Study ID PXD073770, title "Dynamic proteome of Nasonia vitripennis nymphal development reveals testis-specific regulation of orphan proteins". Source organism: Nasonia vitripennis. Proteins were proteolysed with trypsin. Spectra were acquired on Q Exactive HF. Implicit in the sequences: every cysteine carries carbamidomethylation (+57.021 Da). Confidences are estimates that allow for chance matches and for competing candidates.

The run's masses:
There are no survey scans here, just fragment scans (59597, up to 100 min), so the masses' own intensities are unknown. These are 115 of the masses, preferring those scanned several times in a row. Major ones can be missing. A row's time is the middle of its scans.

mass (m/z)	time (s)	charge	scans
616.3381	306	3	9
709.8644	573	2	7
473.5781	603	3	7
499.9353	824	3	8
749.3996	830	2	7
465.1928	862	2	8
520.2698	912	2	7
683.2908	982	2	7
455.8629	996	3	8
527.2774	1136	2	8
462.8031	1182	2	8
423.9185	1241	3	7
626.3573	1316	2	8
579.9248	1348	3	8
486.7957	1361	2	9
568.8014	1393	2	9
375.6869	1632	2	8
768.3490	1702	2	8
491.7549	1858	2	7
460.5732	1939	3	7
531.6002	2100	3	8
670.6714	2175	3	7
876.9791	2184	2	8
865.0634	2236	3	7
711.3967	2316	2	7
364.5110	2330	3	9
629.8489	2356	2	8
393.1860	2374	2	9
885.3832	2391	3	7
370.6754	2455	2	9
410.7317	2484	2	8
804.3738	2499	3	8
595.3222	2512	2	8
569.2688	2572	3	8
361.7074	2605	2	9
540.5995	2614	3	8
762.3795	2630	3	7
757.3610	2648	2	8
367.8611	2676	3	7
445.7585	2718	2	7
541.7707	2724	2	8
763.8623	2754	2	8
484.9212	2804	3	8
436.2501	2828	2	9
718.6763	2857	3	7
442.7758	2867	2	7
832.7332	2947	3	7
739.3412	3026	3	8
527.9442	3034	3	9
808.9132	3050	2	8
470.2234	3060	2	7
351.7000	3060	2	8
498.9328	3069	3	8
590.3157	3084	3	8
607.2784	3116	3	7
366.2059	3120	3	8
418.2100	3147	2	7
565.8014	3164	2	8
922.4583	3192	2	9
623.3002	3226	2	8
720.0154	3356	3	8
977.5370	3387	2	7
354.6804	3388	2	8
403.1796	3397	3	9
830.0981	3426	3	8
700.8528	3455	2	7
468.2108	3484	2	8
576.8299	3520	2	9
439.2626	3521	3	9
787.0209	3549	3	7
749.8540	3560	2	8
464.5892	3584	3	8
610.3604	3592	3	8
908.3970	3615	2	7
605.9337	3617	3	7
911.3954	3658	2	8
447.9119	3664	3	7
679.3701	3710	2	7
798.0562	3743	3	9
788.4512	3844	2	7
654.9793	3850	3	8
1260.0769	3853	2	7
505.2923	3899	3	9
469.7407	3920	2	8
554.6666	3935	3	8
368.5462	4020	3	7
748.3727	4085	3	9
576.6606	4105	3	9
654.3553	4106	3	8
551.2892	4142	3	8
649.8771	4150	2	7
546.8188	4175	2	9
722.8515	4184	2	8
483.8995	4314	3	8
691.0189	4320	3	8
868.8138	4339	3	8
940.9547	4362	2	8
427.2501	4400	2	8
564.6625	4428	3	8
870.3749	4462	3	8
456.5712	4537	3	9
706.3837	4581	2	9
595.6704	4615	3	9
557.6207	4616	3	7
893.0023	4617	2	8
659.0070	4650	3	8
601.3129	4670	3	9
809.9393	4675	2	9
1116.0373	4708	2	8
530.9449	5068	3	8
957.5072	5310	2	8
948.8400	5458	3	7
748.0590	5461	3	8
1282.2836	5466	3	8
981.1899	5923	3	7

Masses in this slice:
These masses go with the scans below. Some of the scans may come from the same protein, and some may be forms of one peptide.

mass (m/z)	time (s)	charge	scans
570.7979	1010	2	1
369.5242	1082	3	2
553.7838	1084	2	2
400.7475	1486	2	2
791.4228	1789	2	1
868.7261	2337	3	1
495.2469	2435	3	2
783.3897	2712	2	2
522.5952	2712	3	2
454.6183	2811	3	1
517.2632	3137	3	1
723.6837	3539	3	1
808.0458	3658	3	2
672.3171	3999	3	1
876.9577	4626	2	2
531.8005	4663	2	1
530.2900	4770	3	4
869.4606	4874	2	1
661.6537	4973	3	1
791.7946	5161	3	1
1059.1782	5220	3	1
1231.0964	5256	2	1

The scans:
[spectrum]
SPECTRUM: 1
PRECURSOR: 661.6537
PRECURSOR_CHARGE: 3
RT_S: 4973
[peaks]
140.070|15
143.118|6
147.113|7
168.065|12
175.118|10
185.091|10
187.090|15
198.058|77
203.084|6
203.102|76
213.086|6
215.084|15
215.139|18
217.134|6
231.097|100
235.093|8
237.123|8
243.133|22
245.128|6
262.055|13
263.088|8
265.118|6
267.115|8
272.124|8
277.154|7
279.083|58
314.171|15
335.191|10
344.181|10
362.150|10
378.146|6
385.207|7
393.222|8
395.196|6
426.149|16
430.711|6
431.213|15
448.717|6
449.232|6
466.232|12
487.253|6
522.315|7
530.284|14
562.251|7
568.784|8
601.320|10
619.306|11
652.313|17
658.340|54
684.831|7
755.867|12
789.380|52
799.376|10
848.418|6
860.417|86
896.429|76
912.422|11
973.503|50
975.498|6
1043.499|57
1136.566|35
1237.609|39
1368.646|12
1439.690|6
Call: TEIEAAMTYLAMGAHFAR
Est. probability: 99%
Protein: Ferritin (100116376, A0A7M6UVZ8)
Peak identities: [(231.10, "b2"), (860.42, "y8"), (203.10, "a2"), (658.34, "y6"), (789.38, "y7"), (973.50, "y9"), (1237.61, "y11"), (1136.57, "y10"), (243.13, "internal EI"), (215.14, "internal EI-CO"), (314.17, "internal IEA"), (530.28, "y4"), (755.87, "y14^2+"), (1368.65, "y12"), (619.31, "y11^2+"), (175.12, "y1"), (601.32, "y5"), (344.18, "b3"), (393.22, "y3"), (568.78, "y10^2+"), (237.12, "internal TY-CO"), (272.12, "internal EAA"), (385.21, "internal IEAA"), (684.83, "y12^2+"), (277.15, "internal YL"), (203.08, "internal AM"), (395.20, "y7^2+"), (213.09, "b2-H2O"), (265.12, "internal TY"), (430.71, "y8^2+"), (487.25, "y9^2+"), (1439.69, "y13")]
Looks chimeric with: MM(ox)FPFWMSTK [z=2] - y1 147.11, b2 279.08, y3 335.19, b3 426.15, y4 466.23, y5 652.31, y6 799.38, y7 896.43, y8 1043.50

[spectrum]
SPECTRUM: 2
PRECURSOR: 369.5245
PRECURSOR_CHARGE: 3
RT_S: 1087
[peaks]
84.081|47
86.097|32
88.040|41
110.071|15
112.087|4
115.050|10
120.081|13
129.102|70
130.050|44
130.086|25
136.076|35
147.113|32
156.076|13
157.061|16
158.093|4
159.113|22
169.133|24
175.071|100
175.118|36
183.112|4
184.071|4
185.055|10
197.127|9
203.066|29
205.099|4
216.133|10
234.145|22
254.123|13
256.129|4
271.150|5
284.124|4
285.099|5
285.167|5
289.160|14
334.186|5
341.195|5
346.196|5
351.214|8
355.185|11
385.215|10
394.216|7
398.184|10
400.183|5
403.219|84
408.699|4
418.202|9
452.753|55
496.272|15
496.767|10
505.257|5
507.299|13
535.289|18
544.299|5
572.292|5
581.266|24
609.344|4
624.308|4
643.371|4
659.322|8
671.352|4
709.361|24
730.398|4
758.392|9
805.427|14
Call: DSVNRPGFSK
Est. probability: 99%
Protein: Ferritin (100116376, A0A7M6UVZ8)
Peak identities: [(175.07, "a2"), (403.22, "y7^2+"), (129.10, "y1-H2O"), (452.75, "y8^2+"), (84.08, "immonium K-NH3"), (88.04, "a1"), (147.11, "y1"), (203.07, "b2"), (130.09, "y1-NH3"), (234.15, "y2"), (535.29, "y5"), (496.27, "y9^2+"), (805.43, "y7"), (120.08, "immonium F"), (216.13, "y2-H2O"), (185.06, "b2-H2O"), (394.22, "y7-H2O^2+"), (346.20, "y6^2+"), (271.15, "internal NR"), (284.12, "b3-H2O"), (112.09, "immonium R-NH3"), (205.10, "internal GF")]

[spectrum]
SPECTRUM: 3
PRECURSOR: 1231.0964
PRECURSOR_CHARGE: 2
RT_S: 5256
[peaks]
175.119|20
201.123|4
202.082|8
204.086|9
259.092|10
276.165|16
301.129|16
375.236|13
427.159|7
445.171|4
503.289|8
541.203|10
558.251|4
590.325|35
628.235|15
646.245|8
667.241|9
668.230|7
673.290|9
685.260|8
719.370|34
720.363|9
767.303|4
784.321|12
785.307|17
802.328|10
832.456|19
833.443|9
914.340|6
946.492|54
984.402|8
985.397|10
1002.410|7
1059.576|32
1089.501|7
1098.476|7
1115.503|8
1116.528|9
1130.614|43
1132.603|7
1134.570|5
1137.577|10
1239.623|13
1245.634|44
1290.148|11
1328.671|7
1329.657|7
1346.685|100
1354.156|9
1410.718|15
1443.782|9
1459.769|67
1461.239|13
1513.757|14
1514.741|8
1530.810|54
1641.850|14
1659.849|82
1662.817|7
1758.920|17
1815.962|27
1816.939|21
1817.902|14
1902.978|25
Call: EEWNSGVEALTDALNLESQVTR
Est. probability: 99%
Protein: Ferritin (100116376, A0A7M6UVZ8)
Peak identities: [(1346.69, "y12"), (1659.85, "y15"), (1459.77, "y13"), (1530.81, "y14"), (946.49, "y8"), (1245.63, "y11"), (1130.61, "y10"), (590.33, "y5"), (719.37, "y6"), (1059.58, "y9"), (1815.96, "y17"), (1902.98, "y18"), (175.12, "y1"), (832.46, "y7"), (1758.92, "y16"), (785.31, "b7-NH3"), (276.17, "y2"), (301.13, "internal WN"), (628.24, "b5-H2O"), (1641.85, "y15-H2O"), (375.24, "y3"), (784.32, "b7-H2O"), (541.20, "b4-H2O"), (802.33, "b7"), (259.09, "b2"), (985.40, "b9-NH3"), (646.25, "b5"), (503.29, "y4"), (1115.50, "b10"), (984.40, "b9-H2O"), (685.26, "b6-H2O"), (202.08, "internal NS"), (1002.41, "b9"), (1328.67, "y12-H2O"), (1098.48, "b10-NH3"), (1329.66, "y12-NH3"), (427.16, "b3-H2O"), (914.34, "b8-NH3"), (445.17, "b3"), (201.12, "internal VT")]

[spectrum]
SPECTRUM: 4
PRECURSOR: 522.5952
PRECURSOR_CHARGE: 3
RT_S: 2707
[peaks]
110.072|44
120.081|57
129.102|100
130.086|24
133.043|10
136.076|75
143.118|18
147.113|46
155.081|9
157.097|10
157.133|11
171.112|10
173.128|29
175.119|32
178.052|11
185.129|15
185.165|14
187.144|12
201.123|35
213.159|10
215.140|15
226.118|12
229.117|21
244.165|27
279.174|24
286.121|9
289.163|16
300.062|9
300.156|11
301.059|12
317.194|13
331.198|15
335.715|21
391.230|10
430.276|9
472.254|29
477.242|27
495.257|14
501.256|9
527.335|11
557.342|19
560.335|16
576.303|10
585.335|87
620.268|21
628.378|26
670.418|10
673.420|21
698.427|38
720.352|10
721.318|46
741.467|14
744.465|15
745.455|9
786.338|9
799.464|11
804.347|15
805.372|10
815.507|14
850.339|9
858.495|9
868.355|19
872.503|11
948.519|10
Call: SIRDIIM(ox)TCESPK
Est. probability: 99%
Protein: Ferritin (100116376, A0A7M6UVZ8)
Peak identities: [(129.10, "y1-H2O"), (585.34, "b5"), (147.11, "y1"), (721.32, "y6"), (201.12, "b2"), (173.13, "a2"), (472.25, "b4"), (244.17, "y2"), (130.09, "y1-NH3"), (620.27, "y5"), (868.36, "y7"), (557.34, "a5"), (331.20, "y3"), (133.04, "immonium C(cam)"), (157.10, "y3-H2O^2+"), (850.34, "y7-H2O")]

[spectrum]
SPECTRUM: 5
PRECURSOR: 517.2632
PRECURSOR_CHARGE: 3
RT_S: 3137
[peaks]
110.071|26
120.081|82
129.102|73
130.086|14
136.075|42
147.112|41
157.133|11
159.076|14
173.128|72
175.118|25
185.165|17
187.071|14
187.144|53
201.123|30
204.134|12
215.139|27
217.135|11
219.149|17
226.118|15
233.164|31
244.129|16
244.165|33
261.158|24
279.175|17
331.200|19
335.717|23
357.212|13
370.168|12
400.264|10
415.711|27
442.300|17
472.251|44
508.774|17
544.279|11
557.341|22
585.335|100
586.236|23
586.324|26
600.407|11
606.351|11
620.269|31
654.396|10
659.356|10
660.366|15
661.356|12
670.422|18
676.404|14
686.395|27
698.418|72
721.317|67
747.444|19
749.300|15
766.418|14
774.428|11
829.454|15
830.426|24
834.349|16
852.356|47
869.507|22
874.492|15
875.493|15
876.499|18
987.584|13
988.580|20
Compared with scan 4, the neutral mass is about 16.00 Da lighter. Shared peaks include scan 4's b2, b4, b5, y1, y2, y3, y5 and y6. Moved by the same mass: that scan's y7 to 852.36.
Call: SIRDIIMTCESPK
Est. probability: 99%
Protein: Ferritin (100116376, A0A7M6UVZ8)
Peak identities: [(585.34, "b5"), (129.10, "y1-H2O"), (173.13, "a2"), (698.42, "b6"), (721.32, "y6"), (852.36, "y7"), (472.25, "b4"), (147.11, "y1"), (244.17, "y2"), (620.27, "y5"), (201.12, "b2"), (557.34, "a5"), (331.20, "y3"), (670.42, "a6"), (834.35, "y7-H2O"), (829.45, "b7"), (130.09, "y1-NH3")]

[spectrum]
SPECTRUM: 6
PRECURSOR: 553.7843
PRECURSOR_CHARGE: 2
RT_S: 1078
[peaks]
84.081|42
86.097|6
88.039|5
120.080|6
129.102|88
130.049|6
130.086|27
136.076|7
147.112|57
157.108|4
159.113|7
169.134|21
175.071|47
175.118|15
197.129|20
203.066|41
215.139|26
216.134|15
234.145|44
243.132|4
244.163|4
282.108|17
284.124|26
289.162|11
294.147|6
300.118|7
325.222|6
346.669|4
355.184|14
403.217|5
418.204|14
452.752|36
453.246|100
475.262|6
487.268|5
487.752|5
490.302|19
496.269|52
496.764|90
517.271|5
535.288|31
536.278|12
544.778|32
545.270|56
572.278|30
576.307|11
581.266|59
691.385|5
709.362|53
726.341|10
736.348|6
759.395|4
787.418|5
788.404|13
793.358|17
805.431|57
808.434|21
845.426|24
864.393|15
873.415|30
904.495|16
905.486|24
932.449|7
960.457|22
The same neutral mass as scan 2, in a different charge state and at about the same time. Recurring here: scan 2's b2, y1, y2, y5, y7, y7^2+, y8^2+ and y9^2+.
Call: DSVNRPGFSK
Est. probability: 99%
Protein: Ferritin (100116376, A0A7M6UVZ8)
Peak identities: [(129.10, "y1-H2O"), (805.43, "y7"), (147.11, "y1"), (545.27, "parent-NH3^2+"), (496.27, "y9^2+"), (175.07, "a2"), (234.15, "y2"), (84.08, "immonium K-NH3"), (203.07, "b2"), (452.75, "y8^2+"), (544.78, "parent-H2O^2+"), (535.29, "y5"), (873.42, "b8"), (572.28, "b5"), (130.09, "y1-NH3"), (284.12, "b3-H2O"), (845.43, "a8"), (960.46, "b9"), (904.50, "y8"), (216.13, "y2-H2O"), (788.40, "y7-NH3"), (726.34, "b7"), (120.08, "immonium F"), (691.39, "y6"), (517.27, "y5-H2O"), (487.75, "y9-NH3^2+"), (787.42, "y7-H2O"), (487.27, "y9-H2O^2+"), (88.04, "a1"), (403.22, "y7^2+")]
Looks chimeric with: ELAGCTGATAR [z=2] - y1 175.12, b2 243.13, y5 475.26, y6 576.31, y8 793.36, y9 864.39

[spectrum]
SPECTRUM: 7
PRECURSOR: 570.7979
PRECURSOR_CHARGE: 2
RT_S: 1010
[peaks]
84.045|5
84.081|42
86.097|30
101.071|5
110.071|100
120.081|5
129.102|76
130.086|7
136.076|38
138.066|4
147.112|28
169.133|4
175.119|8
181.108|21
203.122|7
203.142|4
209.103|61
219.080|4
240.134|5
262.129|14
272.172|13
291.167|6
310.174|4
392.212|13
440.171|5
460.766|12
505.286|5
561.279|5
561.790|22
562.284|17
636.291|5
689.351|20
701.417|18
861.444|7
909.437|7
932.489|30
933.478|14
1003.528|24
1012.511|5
Call: HAACPVLTGSK
Est. probability: 99%
Protein: procollagen-proline 4-dioxygenase (A0A7M7QV14)
Peak identities: [(110.07, "immonium H"), (129.10, "y1-H2O"), (209.10, "b2"), (84.08, "immonium K-NH3"), (86.10, "immonium L/I"), (932.49, "y9"), (147.11, "y1"), (1003.53, "y10"), (561.79, "parent-H2O^2+"), (181.11, "a2"), (701.42, "y7"), (562.28, "parent-NH3^2+"), (262.13, "b3-H2O"), (392.21, "y4"), (861.44, "y8"), (130.09, "y1-NH3"), (291.17, "y3"), (440.17, "b4"), (636.29, "b6")]

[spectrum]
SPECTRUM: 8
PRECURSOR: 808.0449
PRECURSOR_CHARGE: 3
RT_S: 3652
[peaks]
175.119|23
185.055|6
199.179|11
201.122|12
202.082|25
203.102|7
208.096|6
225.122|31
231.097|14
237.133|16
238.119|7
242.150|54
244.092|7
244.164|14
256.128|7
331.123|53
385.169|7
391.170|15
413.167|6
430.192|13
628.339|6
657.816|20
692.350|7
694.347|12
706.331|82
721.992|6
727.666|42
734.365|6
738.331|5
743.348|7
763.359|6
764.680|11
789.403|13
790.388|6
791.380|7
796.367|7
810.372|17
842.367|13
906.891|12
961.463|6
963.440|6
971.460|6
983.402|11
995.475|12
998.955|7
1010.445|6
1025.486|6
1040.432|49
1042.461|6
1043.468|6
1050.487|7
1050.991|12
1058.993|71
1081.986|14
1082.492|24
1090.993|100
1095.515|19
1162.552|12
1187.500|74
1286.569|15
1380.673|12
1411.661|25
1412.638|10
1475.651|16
Call: none found

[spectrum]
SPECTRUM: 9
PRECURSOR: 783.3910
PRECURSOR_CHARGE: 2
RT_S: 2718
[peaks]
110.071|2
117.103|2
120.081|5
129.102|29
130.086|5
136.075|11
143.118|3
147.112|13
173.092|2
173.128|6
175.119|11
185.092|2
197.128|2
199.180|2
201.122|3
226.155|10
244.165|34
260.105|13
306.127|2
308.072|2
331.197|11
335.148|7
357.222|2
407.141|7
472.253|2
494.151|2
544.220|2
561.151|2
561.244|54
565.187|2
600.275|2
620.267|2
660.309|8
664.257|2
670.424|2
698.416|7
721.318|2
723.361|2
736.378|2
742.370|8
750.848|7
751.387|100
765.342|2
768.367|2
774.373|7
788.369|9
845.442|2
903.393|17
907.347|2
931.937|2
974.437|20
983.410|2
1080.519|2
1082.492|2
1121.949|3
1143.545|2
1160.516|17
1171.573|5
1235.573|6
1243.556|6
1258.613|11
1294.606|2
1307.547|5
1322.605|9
The same neutral mass as scan 4, in a different charge state and at about the same time. Shared peaks include that scan's b2, b4, y1, y2, y3, y5 and y6.
Call: SIRDIIM(ox)TCESPK
Est. probability: 90%
Protein: Ferritin (100116376, A0A7M6UVZ8)
Peak identities: [(751.39, "parent-CH4SO^2+"), (244.17, "y2"), (129.10, "y1-H2O"), (147.11, "y1"), (331.20, "y3"), (1258.61, "b11-CH4SO"), (226.16, "y2-H2O"), (1322.61, "b11"), (774.37, "parent-H2O^2+"), (698.42, "b6"), (1235.57, "b10"), (173.13, "a2"), (1171.57, "b10-CH4SO"), (130.09, "y1-NH3"), (201.12, "b2"), (620.27, "y5"), (1294.61, "a11"), (845.44, "b7"), (670.42, "a6"), (357.22, "b3"), (472.25, "b4"), (721.32, "y6")]
Looks chimeric with: VCM(ox)WADQVPECR [z=2] - y1 175.12, b2 260.11, y2 335.15, b3 407.14, y4 561.24, y5 660.31, b5 664.26, y6 788.37, y7 903.39, b7 907.35, y8 974.44, y9 1160.52, y10 1307.55

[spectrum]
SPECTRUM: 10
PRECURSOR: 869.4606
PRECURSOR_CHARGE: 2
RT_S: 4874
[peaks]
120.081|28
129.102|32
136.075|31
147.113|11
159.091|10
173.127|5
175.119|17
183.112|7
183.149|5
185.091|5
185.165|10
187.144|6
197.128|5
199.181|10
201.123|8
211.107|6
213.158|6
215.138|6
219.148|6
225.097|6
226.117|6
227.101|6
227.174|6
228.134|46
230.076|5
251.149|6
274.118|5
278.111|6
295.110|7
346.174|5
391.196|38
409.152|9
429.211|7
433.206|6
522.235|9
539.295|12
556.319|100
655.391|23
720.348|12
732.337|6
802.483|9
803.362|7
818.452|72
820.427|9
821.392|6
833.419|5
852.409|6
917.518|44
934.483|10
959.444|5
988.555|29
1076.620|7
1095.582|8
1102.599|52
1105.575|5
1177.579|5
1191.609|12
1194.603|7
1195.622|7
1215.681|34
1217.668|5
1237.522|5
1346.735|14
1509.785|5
Call: LNYMLNAVYVPGINR as its M+1 isotope
Est. probability: 99%
Protein: Peptidase A1 domain-containing protein (100116333, A0A7M7G666)
Peak identities: [(556.32, "y5"), (818.45, "y7"), (1102.60, "y10"), (228.13, "b2"), (917.52, "y8"), (391.20, "b3"), (1215.68, "y11"), (136.08, "immonium Y"), (988.56, "y9"), (655.39, "y6"), (175.12, "y1"), (539.30, "y5-NH3"), (522.24, "b4"), (409.15, "internal NYM"), (295.11, "internal YM"), (278.11, "internal NY"), (732.34, "b6-NH3"), (211.11, "b2-NH3"), (1509.79, "y13"), (197.13, "internal VP")]

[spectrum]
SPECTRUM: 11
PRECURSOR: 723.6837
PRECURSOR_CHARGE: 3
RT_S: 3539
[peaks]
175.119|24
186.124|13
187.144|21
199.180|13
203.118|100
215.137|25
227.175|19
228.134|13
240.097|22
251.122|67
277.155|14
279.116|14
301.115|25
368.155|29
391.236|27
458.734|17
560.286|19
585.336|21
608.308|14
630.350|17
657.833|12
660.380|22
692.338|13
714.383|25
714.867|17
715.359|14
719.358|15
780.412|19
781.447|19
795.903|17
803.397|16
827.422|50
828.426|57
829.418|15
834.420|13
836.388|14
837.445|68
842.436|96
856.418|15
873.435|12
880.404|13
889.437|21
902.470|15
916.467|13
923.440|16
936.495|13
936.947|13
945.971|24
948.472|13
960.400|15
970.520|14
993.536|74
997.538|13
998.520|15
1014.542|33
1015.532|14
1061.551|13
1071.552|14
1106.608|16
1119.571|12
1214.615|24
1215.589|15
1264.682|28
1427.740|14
Call: FMNGEYYGTIGVGSSSKPFK
Est. probability: 90%
Protein: Peptidase A1 domain-containing protein (100116333, A0A7M7G666)
Peak identities: [(993.54, "y10"), (837.45, "y8"), (251.12, "a2"), (1264.68, "y13"), (391.24, "y3"), (714.38, "y14^2+"), (301.12, "internal NGE"), (945.97, "y18^2+"), (780.41, "y7"), (795.90, "y15^2+"), (1106.61, "y11"), (1427.74, "y14"), (277.16, "y2-NH3"), (279.12, "b2"), (936.95, "y18-H2O^2+")]

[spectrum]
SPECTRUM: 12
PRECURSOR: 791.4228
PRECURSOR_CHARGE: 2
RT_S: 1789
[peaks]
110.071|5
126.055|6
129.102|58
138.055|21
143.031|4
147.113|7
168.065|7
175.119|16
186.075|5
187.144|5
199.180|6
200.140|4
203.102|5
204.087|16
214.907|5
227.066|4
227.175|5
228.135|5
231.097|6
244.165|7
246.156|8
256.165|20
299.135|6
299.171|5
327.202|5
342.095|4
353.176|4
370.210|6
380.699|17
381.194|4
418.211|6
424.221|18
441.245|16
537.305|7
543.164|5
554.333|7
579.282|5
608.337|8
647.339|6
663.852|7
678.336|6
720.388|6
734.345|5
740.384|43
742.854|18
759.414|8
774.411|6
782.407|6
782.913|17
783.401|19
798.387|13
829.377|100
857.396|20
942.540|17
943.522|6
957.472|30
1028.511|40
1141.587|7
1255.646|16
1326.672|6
Call: AALANLAKPNENEAR
Est. probability: 99%
Protein: DNA topoisomerase (100117184, A0A7M7G757)
Peak identities: [(829.38, "y7"), (1028.51, "y9"), (957.47, "y8"), (256.17, "b3"), (424.22, "b5-NH3"), (782.91, "parent-NH3^2+"), (441.25, "b5"), (175.12, "y1"), (1255.65, "y11"), (608.34, "b7-NH3"), (246.16, "y2"), (537.31, "b6-NH3"), (554.33, "b6"), (663.85, "y12^2+"), (1141.59, "y10"), (782.41, "parent-H2O^2+"), (720.39, "y13^2+"), (1326.67, "y12"), (370.21, "internal ALAN"), (228.14, "internal NL"), (327.20, "b4"), (299.17, "internal LAN"), (200.14, "internal AK")]

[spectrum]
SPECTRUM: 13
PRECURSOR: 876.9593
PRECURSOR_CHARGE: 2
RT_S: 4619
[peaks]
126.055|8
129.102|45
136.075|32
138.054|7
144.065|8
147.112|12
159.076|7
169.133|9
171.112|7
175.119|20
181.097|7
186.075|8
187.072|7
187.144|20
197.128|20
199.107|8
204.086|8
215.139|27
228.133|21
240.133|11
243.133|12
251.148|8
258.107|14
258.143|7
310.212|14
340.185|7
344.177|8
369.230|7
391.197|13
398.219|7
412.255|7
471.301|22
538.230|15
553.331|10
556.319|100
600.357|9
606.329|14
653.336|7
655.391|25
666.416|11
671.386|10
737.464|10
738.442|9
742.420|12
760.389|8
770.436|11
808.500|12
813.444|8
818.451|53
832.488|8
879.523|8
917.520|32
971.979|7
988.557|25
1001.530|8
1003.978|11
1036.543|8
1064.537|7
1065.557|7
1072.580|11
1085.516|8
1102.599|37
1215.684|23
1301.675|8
Call: LNYM(ox)LNAVYVPGINR
Est. probability: 99%
Protein: Peptidase A1 domain-containing protein (100116333, A0A7M7G666)
Peak identities: [(556.32, "y5"), (818.45, "y7"), (1102.60, "y10"), (917.52, "y8"), (136.08, "immonium Y"), (655.39, "y6"), (988.56, "y9"), (1215.68, "y11"), (228.13, "b2"), (175.12, "y1"), (197.13, "internal VP"), (538.23, "b4"), (391.20, "b3"), (169.13, "internal VP-CO"), (171.11, "internal AV")]

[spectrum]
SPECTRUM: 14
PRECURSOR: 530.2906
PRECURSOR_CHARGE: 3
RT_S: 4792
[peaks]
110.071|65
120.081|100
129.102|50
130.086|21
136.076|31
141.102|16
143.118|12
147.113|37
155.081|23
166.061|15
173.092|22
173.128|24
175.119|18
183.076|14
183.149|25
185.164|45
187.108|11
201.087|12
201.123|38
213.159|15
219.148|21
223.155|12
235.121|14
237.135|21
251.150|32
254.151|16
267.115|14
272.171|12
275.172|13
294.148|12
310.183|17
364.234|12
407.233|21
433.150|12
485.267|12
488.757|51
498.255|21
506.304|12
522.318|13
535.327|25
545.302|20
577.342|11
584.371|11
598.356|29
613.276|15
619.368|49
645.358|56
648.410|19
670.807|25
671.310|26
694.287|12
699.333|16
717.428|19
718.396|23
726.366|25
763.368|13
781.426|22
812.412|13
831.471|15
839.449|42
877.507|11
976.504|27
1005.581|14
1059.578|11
Call: EAVSLLHLLDTSYK
Est. probability: 99%
Protein: Importin N-terminal domain-containing protein (A0A7M7GB03)
Peak identities: [(110.07, "immonium H"), (645.36, "y11^2+"), (488.76, "y8^2+"), (129.10, "y1-H2O"), (839.45, "y7"), (147.11, "y1"), (136.08, "immonium Y"), (976.50, "y8"), (726.37, "y6"), (173.09, "a2"), (498.26, "y4"), (130.09, "y1-NH3"), (545.30, "y9^2+"), (613.28, "y5"), (183.08, "b2-H2O"), (364.23, "internal LLH"), (201.09, "b2")]

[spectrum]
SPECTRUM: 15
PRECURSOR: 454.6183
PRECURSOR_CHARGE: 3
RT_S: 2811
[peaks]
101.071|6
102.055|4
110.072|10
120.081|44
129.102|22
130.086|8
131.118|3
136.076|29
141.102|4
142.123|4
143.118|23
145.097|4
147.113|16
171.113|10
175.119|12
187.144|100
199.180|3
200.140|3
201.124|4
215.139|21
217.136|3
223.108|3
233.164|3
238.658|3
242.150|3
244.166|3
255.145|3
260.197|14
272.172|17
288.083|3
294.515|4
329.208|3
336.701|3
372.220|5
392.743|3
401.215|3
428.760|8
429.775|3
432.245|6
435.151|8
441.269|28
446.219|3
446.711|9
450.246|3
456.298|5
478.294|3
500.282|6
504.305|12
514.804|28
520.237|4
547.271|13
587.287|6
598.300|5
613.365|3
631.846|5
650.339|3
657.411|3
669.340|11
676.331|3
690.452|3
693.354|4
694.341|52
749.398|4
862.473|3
Call: IRPHPAALVFLK
Est. probability: 99%
Protein: Importin N-terminal domain-containing protein (A0A7M7GB03)
Peak identities: [(120.08, "immonium F"), (129.10, "y1-H2O"), (147.11, "y1"), (260.20, "y2"), (504.31, "b4"), (175.12, "b3-H2O^2+"), (110.07, "immonium H"), (130.09, "y1-NH3"), (428.76, "b8^2+"), (372.22, "b7^2+"), (429.78, "y8^2+"), (690.45, "y6"), (336.70, "b6^2+"), (478.29, "b9^2+")]

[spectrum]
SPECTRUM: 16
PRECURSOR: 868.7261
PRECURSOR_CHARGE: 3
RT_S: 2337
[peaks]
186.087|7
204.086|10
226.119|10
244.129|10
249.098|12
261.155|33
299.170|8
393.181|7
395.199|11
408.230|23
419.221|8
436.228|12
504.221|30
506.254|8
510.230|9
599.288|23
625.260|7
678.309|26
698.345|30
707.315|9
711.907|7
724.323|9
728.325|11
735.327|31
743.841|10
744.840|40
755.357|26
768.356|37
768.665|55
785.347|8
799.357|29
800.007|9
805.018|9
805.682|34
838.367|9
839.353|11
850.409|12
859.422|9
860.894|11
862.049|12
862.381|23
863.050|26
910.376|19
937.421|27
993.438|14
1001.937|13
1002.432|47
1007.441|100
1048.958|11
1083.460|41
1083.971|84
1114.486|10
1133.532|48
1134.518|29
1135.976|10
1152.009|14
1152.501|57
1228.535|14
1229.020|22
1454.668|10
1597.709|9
Call: GQEFHRPCTLENQPADVDDGRY
Est. probability: 99%
Protein: procollagen-proline 4-dioxygenase (A0A7M7QV14)
Peak identities: [(1007.44, "y9"), (735.33, "b12^2+"), (504.22, "y9^2+"), (799.36, "b13^2+"), (863.05, "parent-NH3^3+"), (755.36, "b6"), (678.31, "b11^2+"), (910.38, "y8"), (395.20, "y3"), (839.35, "y7"), (510.23, "y4"), (724.32, "y6"), (1597.71, "b13"), (625.26, "y5"), (186.09, "b2")]

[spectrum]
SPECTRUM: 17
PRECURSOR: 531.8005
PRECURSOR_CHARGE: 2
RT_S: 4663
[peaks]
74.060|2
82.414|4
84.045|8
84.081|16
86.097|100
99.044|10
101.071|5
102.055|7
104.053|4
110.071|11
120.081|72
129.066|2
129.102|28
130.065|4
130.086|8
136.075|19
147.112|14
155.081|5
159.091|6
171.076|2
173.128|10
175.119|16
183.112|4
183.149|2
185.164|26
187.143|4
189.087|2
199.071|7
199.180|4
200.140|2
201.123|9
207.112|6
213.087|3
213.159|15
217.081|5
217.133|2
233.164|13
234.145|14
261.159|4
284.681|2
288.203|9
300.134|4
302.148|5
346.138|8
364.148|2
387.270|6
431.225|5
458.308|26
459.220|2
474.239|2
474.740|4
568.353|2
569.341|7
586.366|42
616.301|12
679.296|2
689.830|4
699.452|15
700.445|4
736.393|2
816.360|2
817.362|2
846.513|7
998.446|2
Call: ESFIQAVLR
Est. probability: 99%
Protein: Importin N-terminal domain-containing protein (A0A7M7GB03)
Peak identities: [(86.10, "immonium L/I"), (120.08, "immonium F"), (586.37, "y5"), (185.16, "internal VL-CO"), (458.31, "y4"), (175.12, "y1"), (699.45, "y6"), (213.16, "internal VL"), (233.16, "internal FI-CO"), (288.20, "y2"), (84.05, "immonium E-H2O"), (346.14, "b3-H2O"), (199.07, "b2-H2O"), (569.34, "y5-NH3"), (846.51, "y7"), (102.06, "a1"), (387.27, "y3"), (101.07, "immonium Q"), (217.08, "b2"), (261.16, "internal FI"), (189.09, "a2"), (364.15, "b3"), (459.22, "b4-H2O")]

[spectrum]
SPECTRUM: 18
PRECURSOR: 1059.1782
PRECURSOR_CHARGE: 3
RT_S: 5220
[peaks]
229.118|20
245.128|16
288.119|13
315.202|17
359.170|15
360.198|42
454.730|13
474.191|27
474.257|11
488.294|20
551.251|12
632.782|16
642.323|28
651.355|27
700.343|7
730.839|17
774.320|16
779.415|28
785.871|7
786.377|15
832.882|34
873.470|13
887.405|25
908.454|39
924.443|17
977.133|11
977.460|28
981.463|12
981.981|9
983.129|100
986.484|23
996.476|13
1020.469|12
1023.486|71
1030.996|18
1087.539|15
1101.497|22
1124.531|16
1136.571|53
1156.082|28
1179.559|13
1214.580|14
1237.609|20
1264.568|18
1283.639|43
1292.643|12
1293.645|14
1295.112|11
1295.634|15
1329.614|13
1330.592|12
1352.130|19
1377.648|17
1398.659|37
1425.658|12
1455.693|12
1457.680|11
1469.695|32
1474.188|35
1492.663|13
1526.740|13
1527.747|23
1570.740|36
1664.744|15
Call: DIPFNDYHLVDYLTADFLDEQYKGQR
Est. probability: 90%
Protein: Ferritin (100116376, A0A7M6UVZ8)
Peak identities: [(983.13, "y24^3+"), (1023.49, "y8"), (1136.57, "y9"), (1283.64, "y10"), (360.20, "y3"), (908.45, "y7"), (1398.66, "y11"), (1570.74, "y13"), (1474.19, "y24^2+"), (1469.70, "y12"), (779.42, "y6"), (642.32, "y10^2+"), (1156.08, "y19^2+"), (651.36, "y5"), (229.12, "b2"), (488.29, "y4"), (1237.61, "y20^2+"), (1352.13, "y22^2+"), (1031.00, "y17^2+"), (774.32, "internal PFNDYH"), (245.13, "internal PF"), (1087.54, "y18^2+"), (359.17, "internal PFN"), (1214.58, "b10"), (288.12, "internal TAD"), (454.73, "y7^2+"), (1492.66, "b12"), (1329.61, "b11"), (1020.47, "b17^2+"), (1425.66, "y23^2+"), (981.46, "y16^2+"), (1295.11, "y21^2+"), (785.87, "y13^2+")]

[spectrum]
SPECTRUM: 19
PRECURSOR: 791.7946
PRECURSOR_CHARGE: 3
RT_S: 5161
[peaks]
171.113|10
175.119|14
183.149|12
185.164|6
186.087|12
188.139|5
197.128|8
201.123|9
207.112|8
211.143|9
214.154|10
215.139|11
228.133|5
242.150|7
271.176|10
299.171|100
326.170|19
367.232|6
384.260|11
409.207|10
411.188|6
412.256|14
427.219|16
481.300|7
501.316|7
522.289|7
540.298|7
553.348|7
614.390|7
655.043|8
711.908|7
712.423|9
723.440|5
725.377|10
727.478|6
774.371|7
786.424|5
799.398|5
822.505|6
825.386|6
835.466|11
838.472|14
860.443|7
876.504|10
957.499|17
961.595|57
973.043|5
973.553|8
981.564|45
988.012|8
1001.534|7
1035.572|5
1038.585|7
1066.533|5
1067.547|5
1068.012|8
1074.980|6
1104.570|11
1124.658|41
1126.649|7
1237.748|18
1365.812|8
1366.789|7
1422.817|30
Call: LGQLPLDTIGQIYPHLLLAAAR
Est. probability: 99%
Protein: Importin N-terminal domain-containing protein (A0A7M7GB03)
Peak identities: [(299.17, "b3"), (961.60, "y9"), (981.56, "y18^2+"), (1124.66, "y10"), (1422.82, "y13"), (326.17, "internal PLD"), (1237.75, "y11"), (427.22, "internal PLDT"), (412.26, "b4"), (175.12, "y1"), (838.47, "b8"), (183.15, "internal LP-CO"), (186.09, "internal GQ"), (384.26, "a4"), (215.14, "internal TI"), (876.50, "y16^2+"), (214.15, "internal QL-CO"), (171.11, "b2"), (271.18, "a3"), (211.14, "internal LP"), (973.55, "y18-NH3^2+ isotope"), (197.13, "internal TI-H2O"), (1365.81, "y12"), (481.30, "y9^2+"), (501.32, "y5"), (242.15, "internal QL"), (711.91, "y13^2+"), (614.39, "y6"), (727.48, "y7"), (973.04, "y18-NH3^2+")]

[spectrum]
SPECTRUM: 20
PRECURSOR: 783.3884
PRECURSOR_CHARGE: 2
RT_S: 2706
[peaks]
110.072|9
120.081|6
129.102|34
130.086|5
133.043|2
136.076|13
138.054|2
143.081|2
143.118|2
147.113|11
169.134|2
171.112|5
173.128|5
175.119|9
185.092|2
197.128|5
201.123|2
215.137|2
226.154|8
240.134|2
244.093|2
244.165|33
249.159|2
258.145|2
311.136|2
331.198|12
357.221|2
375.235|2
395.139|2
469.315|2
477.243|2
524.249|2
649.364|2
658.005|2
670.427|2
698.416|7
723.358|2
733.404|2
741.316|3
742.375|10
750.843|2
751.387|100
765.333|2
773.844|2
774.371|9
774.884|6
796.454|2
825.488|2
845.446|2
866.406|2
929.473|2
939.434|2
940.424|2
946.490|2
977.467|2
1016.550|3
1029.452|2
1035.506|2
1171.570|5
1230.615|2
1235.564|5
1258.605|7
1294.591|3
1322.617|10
The same neutral mass as scan 4, at another charge and at about the same time. Recurring here: that scan's b2, y1, y2 and y3.
Call: SIRDIIM(ox)TCESPK
Est. probability: 99%
Protein: Ferritin (100116376, A0A7M6UVZ8)
Peak identities: [(751.39, "parent-CH4SO^2+"), (129.10, "y1-H2O"), (244.17, "y2"), (331.20, "y3"), (147.11, "y1"), (1322.62, "b11"), (774.37, "parent-H2O^2+"), (226.15, "y2-H2O"), (698.42, "b6"), (1258.61, "b11-CH4SO"), (774.88, "parent-NH3^2+"), (1171.57, "b10-CH4SO"), (130.09, "y1-NH3"), (1235.56, "b10"), (173.13, "a2"), (201.12, "b2"), (845.45, "b7"), (670.43, "a6"), (946.49, "b8"), (929.47, "b8-NH3"), (133.04, "immonium C(cam)"), (357.22, "b3")]

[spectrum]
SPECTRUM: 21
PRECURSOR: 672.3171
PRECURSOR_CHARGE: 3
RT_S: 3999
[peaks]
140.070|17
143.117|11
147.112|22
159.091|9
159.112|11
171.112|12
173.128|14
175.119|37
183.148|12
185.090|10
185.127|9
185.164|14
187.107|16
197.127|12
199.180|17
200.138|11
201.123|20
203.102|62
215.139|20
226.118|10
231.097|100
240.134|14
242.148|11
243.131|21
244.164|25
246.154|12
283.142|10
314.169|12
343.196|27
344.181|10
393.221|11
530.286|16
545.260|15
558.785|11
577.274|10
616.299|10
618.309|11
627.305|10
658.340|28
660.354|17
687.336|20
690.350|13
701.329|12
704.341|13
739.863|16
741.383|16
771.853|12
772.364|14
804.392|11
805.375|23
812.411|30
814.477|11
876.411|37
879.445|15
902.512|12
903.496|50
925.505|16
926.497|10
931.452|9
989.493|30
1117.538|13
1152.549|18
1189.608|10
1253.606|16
Compared with scan 1, this peptide measures about 31.99 Da heavier. Shared peaks include scan 1's b2, b3, y1, y3, y4 and y6. Shifted by that mass, divided by the ion's charge: that scan's y14^2+ to 771.85.
Call: TEIEAAM(ox)TYLAM(ox)GAHFAR
Est. probability: 99%
Protein: Ferritin (100116376, A0A7M6UVZ8)
Peak identities: [(231.10, "b2"), (203.10, "a2"), (876.41, "y8"), (175.12, "y1"), (989.49, "y9"), (812.41, "y8-CH4SO"), (658.34, "y6"), (805.38, "y7"), (1152.55, "y10"), (739.86, "y14-CH4SO^2+"), (530.29, "y4"), (1253.61, "y11"), (246.15, "y2"), (771.85, "y14^2+"), (314.17, "internal IEA"), (393.22, "y3"), (1189.61, "y11-CH4SO"), (344.18, "b3"), (627.31, "y11^2+")]

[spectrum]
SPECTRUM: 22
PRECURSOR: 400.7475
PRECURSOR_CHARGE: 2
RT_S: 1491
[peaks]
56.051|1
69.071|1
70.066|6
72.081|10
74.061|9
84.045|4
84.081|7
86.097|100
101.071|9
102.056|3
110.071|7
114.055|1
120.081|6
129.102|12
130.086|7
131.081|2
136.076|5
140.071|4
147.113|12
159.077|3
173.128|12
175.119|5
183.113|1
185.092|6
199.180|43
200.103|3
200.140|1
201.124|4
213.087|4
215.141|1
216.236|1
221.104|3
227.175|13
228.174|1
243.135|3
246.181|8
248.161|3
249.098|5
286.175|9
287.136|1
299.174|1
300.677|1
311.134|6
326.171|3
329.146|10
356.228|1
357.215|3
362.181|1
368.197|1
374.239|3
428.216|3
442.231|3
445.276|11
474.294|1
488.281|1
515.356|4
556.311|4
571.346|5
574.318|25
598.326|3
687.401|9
Call: ILEAQVK
Est. probability: 99%
Protein: Ferritin (100116376, A0A7M6UVZ8)
Peak identities: [(86.10, "immonium L/I"), (199.18, "a2"), (574.32, "y5"), (227.18, "b2"), (129.10, "y1-H2O"), (147.11, "y1"), (445.28, "y4"), (329.15, "internal EAQ"), (72.08, "immonium V"), (101.07, "immonium Q"), (687.40, "y6"), (246.18, "y2"), (130.09, "y1-NH3"), (84.08, "immonium K-NH3"), (311.13, "internal EAQ-H2O"), (556.31, "y5-H2O"), (84.05, "immonium E-H2O"), (243.14, "internal LE"), (428.22, "internal EAQV"), (357.22, "y3-NH3"), (442.23, "internal LEAQ"), (374.24, "y3"), (102.06, "immonium E"), (200.10, "internal AQ"), (215.14, "internal LE-CO"), (356.23, "y3-H2O")]

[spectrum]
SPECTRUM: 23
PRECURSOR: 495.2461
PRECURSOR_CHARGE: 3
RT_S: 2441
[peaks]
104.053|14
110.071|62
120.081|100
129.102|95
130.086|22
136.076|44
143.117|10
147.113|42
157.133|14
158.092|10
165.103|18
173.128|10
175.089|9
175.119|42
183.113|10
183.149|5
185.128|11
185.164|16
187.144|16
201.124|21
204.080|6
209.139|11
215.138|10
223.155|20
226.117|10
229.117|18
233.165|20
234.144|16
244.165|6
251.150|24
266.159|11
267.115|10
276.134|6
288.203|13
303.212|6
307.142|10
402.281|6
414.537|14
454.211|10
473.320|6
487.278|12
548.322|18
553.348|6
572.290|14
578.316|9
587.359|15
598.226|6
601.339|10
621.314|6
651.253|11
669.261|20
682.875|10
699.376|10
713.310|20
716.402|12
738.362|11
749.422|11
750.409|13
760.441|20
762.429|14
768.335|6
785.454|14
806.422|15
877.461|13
Call: (ac)-MDHATAVENAVKR
Est. probability: 90%
Protein: Importin N-terminal domain-containing protein (A0A7M7GB03)
Peak identities: [(110.07, "immonium H"), (175.12, "y1"), (669.26, "b6"), (587.36, "y5"), (104.05, "immonium M"), (716.40, "y6"), (651.25, "b6-H2O"), (699.38, "y6-NH3"), (158.09, "y1-NH3"), (598.23, "b5"), (768.34, "b7"), (473.32, "y4"), (402.28, "y3"), (303.21, "y2")]

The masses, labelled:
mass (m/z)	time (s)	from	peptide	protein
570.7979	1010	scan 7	HAACPVLTGSK	procollagen-proline 4-dioxygenase (A0A7M7QV14)
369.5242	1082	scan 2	DSVNRPGFSK	Ferritin (A0A7M6UVZ8)
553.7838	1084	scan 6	DSVNRPGFSK	Ferritin (A0A7M6UVZ8)
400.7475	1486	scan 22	ILEAQVK	Ferritin (A0A7M6UVZ8)
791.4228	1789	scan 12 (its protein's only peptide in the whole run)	AALANLAKPNENEAR	DNA topoisomerase (A0A7M7G757) (rests on one peptide)
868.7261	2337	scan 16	GQEFHRPCTLENQPADVDDGRY	procollagen-proline 4-dioxygenase (A0A7M7QV14)
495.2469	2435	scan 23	(ac)-MDHATAVENAVKR	Importin N-terminal domain-containing protein (A0A7M7GB03)
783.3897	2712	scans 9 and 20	SIRDIIM(ox)TCESPK	Ferritin (A0A7M6UVZ8)
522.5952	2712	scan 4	SIRDIIM(ox)TCESPK	Ferritin (A0A7M6UVZ8)
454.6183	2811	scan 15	IRPHPAALVFLK	Importin N-terminal domain-containing protein (A0A7M7GB03)
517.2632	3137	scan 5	SIRDIIMTCESPK	Ferritin (A0A7M6UVZ8)
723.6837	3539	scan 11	FMNGEYYGTIGVGSSSKPFK	Peptidase A1 domain-containing protein (A0A7M7G666)
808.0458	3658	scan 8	unassigned	-
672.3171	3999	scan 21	TEIEAAM(ox)TYLAM(ox)GAHFAR	Ferritin (A0A7M6UVZ8)
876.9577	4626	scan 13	LNYM(ox)LNAVYVPGINR	Peptidase A1 domain-containing protein (A0A7M7G666)
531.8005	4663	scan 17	ESFIQAVLR	Importin N-terminal domain-containing protein (A0A7M7GB03)
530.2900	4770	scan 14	EAVSLLHLLDTSYK	Importin N-terminal domain-containing protein (A0A7M7GB03)
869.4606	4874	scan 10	LNYMLNAVYVPGINR as its M+1 isotope	Peptidase A1 domain-containing protein (A0A7M7G666)
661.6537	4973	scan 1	TEIEAAMTYLAMGAHFAR	Ferritin (A0A7M6UVZ8)
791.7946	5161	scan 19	LGQLPLDTIGQIYPHLLLAAAR	Importin N-terminal domain-containing protein (A0A7M7GB03)
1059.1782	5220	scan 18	DIPFNDYHLVDYLTADFLDEQYKGQR	Ferritin (A0A7M6UVZ8)
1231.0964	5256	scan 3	EEWNSGVEALTDALNLESQVTR	Ferritin (A0A7M6UVZ8)

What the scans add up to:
- Scans 1, 2, 3, 4, 5, 6, 9, 18, 20, 21 and 22: 6 peptides of Ferritin (100116376, A0A7M6UVZ8). These scans cover residues 45-79 and 122-182 of its 215 residues.
- Scans 7 and 16: 2 peptides of procollagen-proline 4-dioxygenase (A0A7M7QV14). These scans cover residues 631-641 and 652-673 of its 673 residues.
- Scans 10, 11 and 13: 2 peptides of Peptidase A1 domain-containing protein (100116333, A0A7M7G666). These scans cover residues 60-79 and 290-304 of its 389 residues.
- Scans 14, 15, 17, 19 and 23: 5 peptides of Importin N-terminal domain-containing protein (A0A7M7GB03). These scans cover residues 1-13, 219-240, 716-741 and 918-926 of its 953 residues.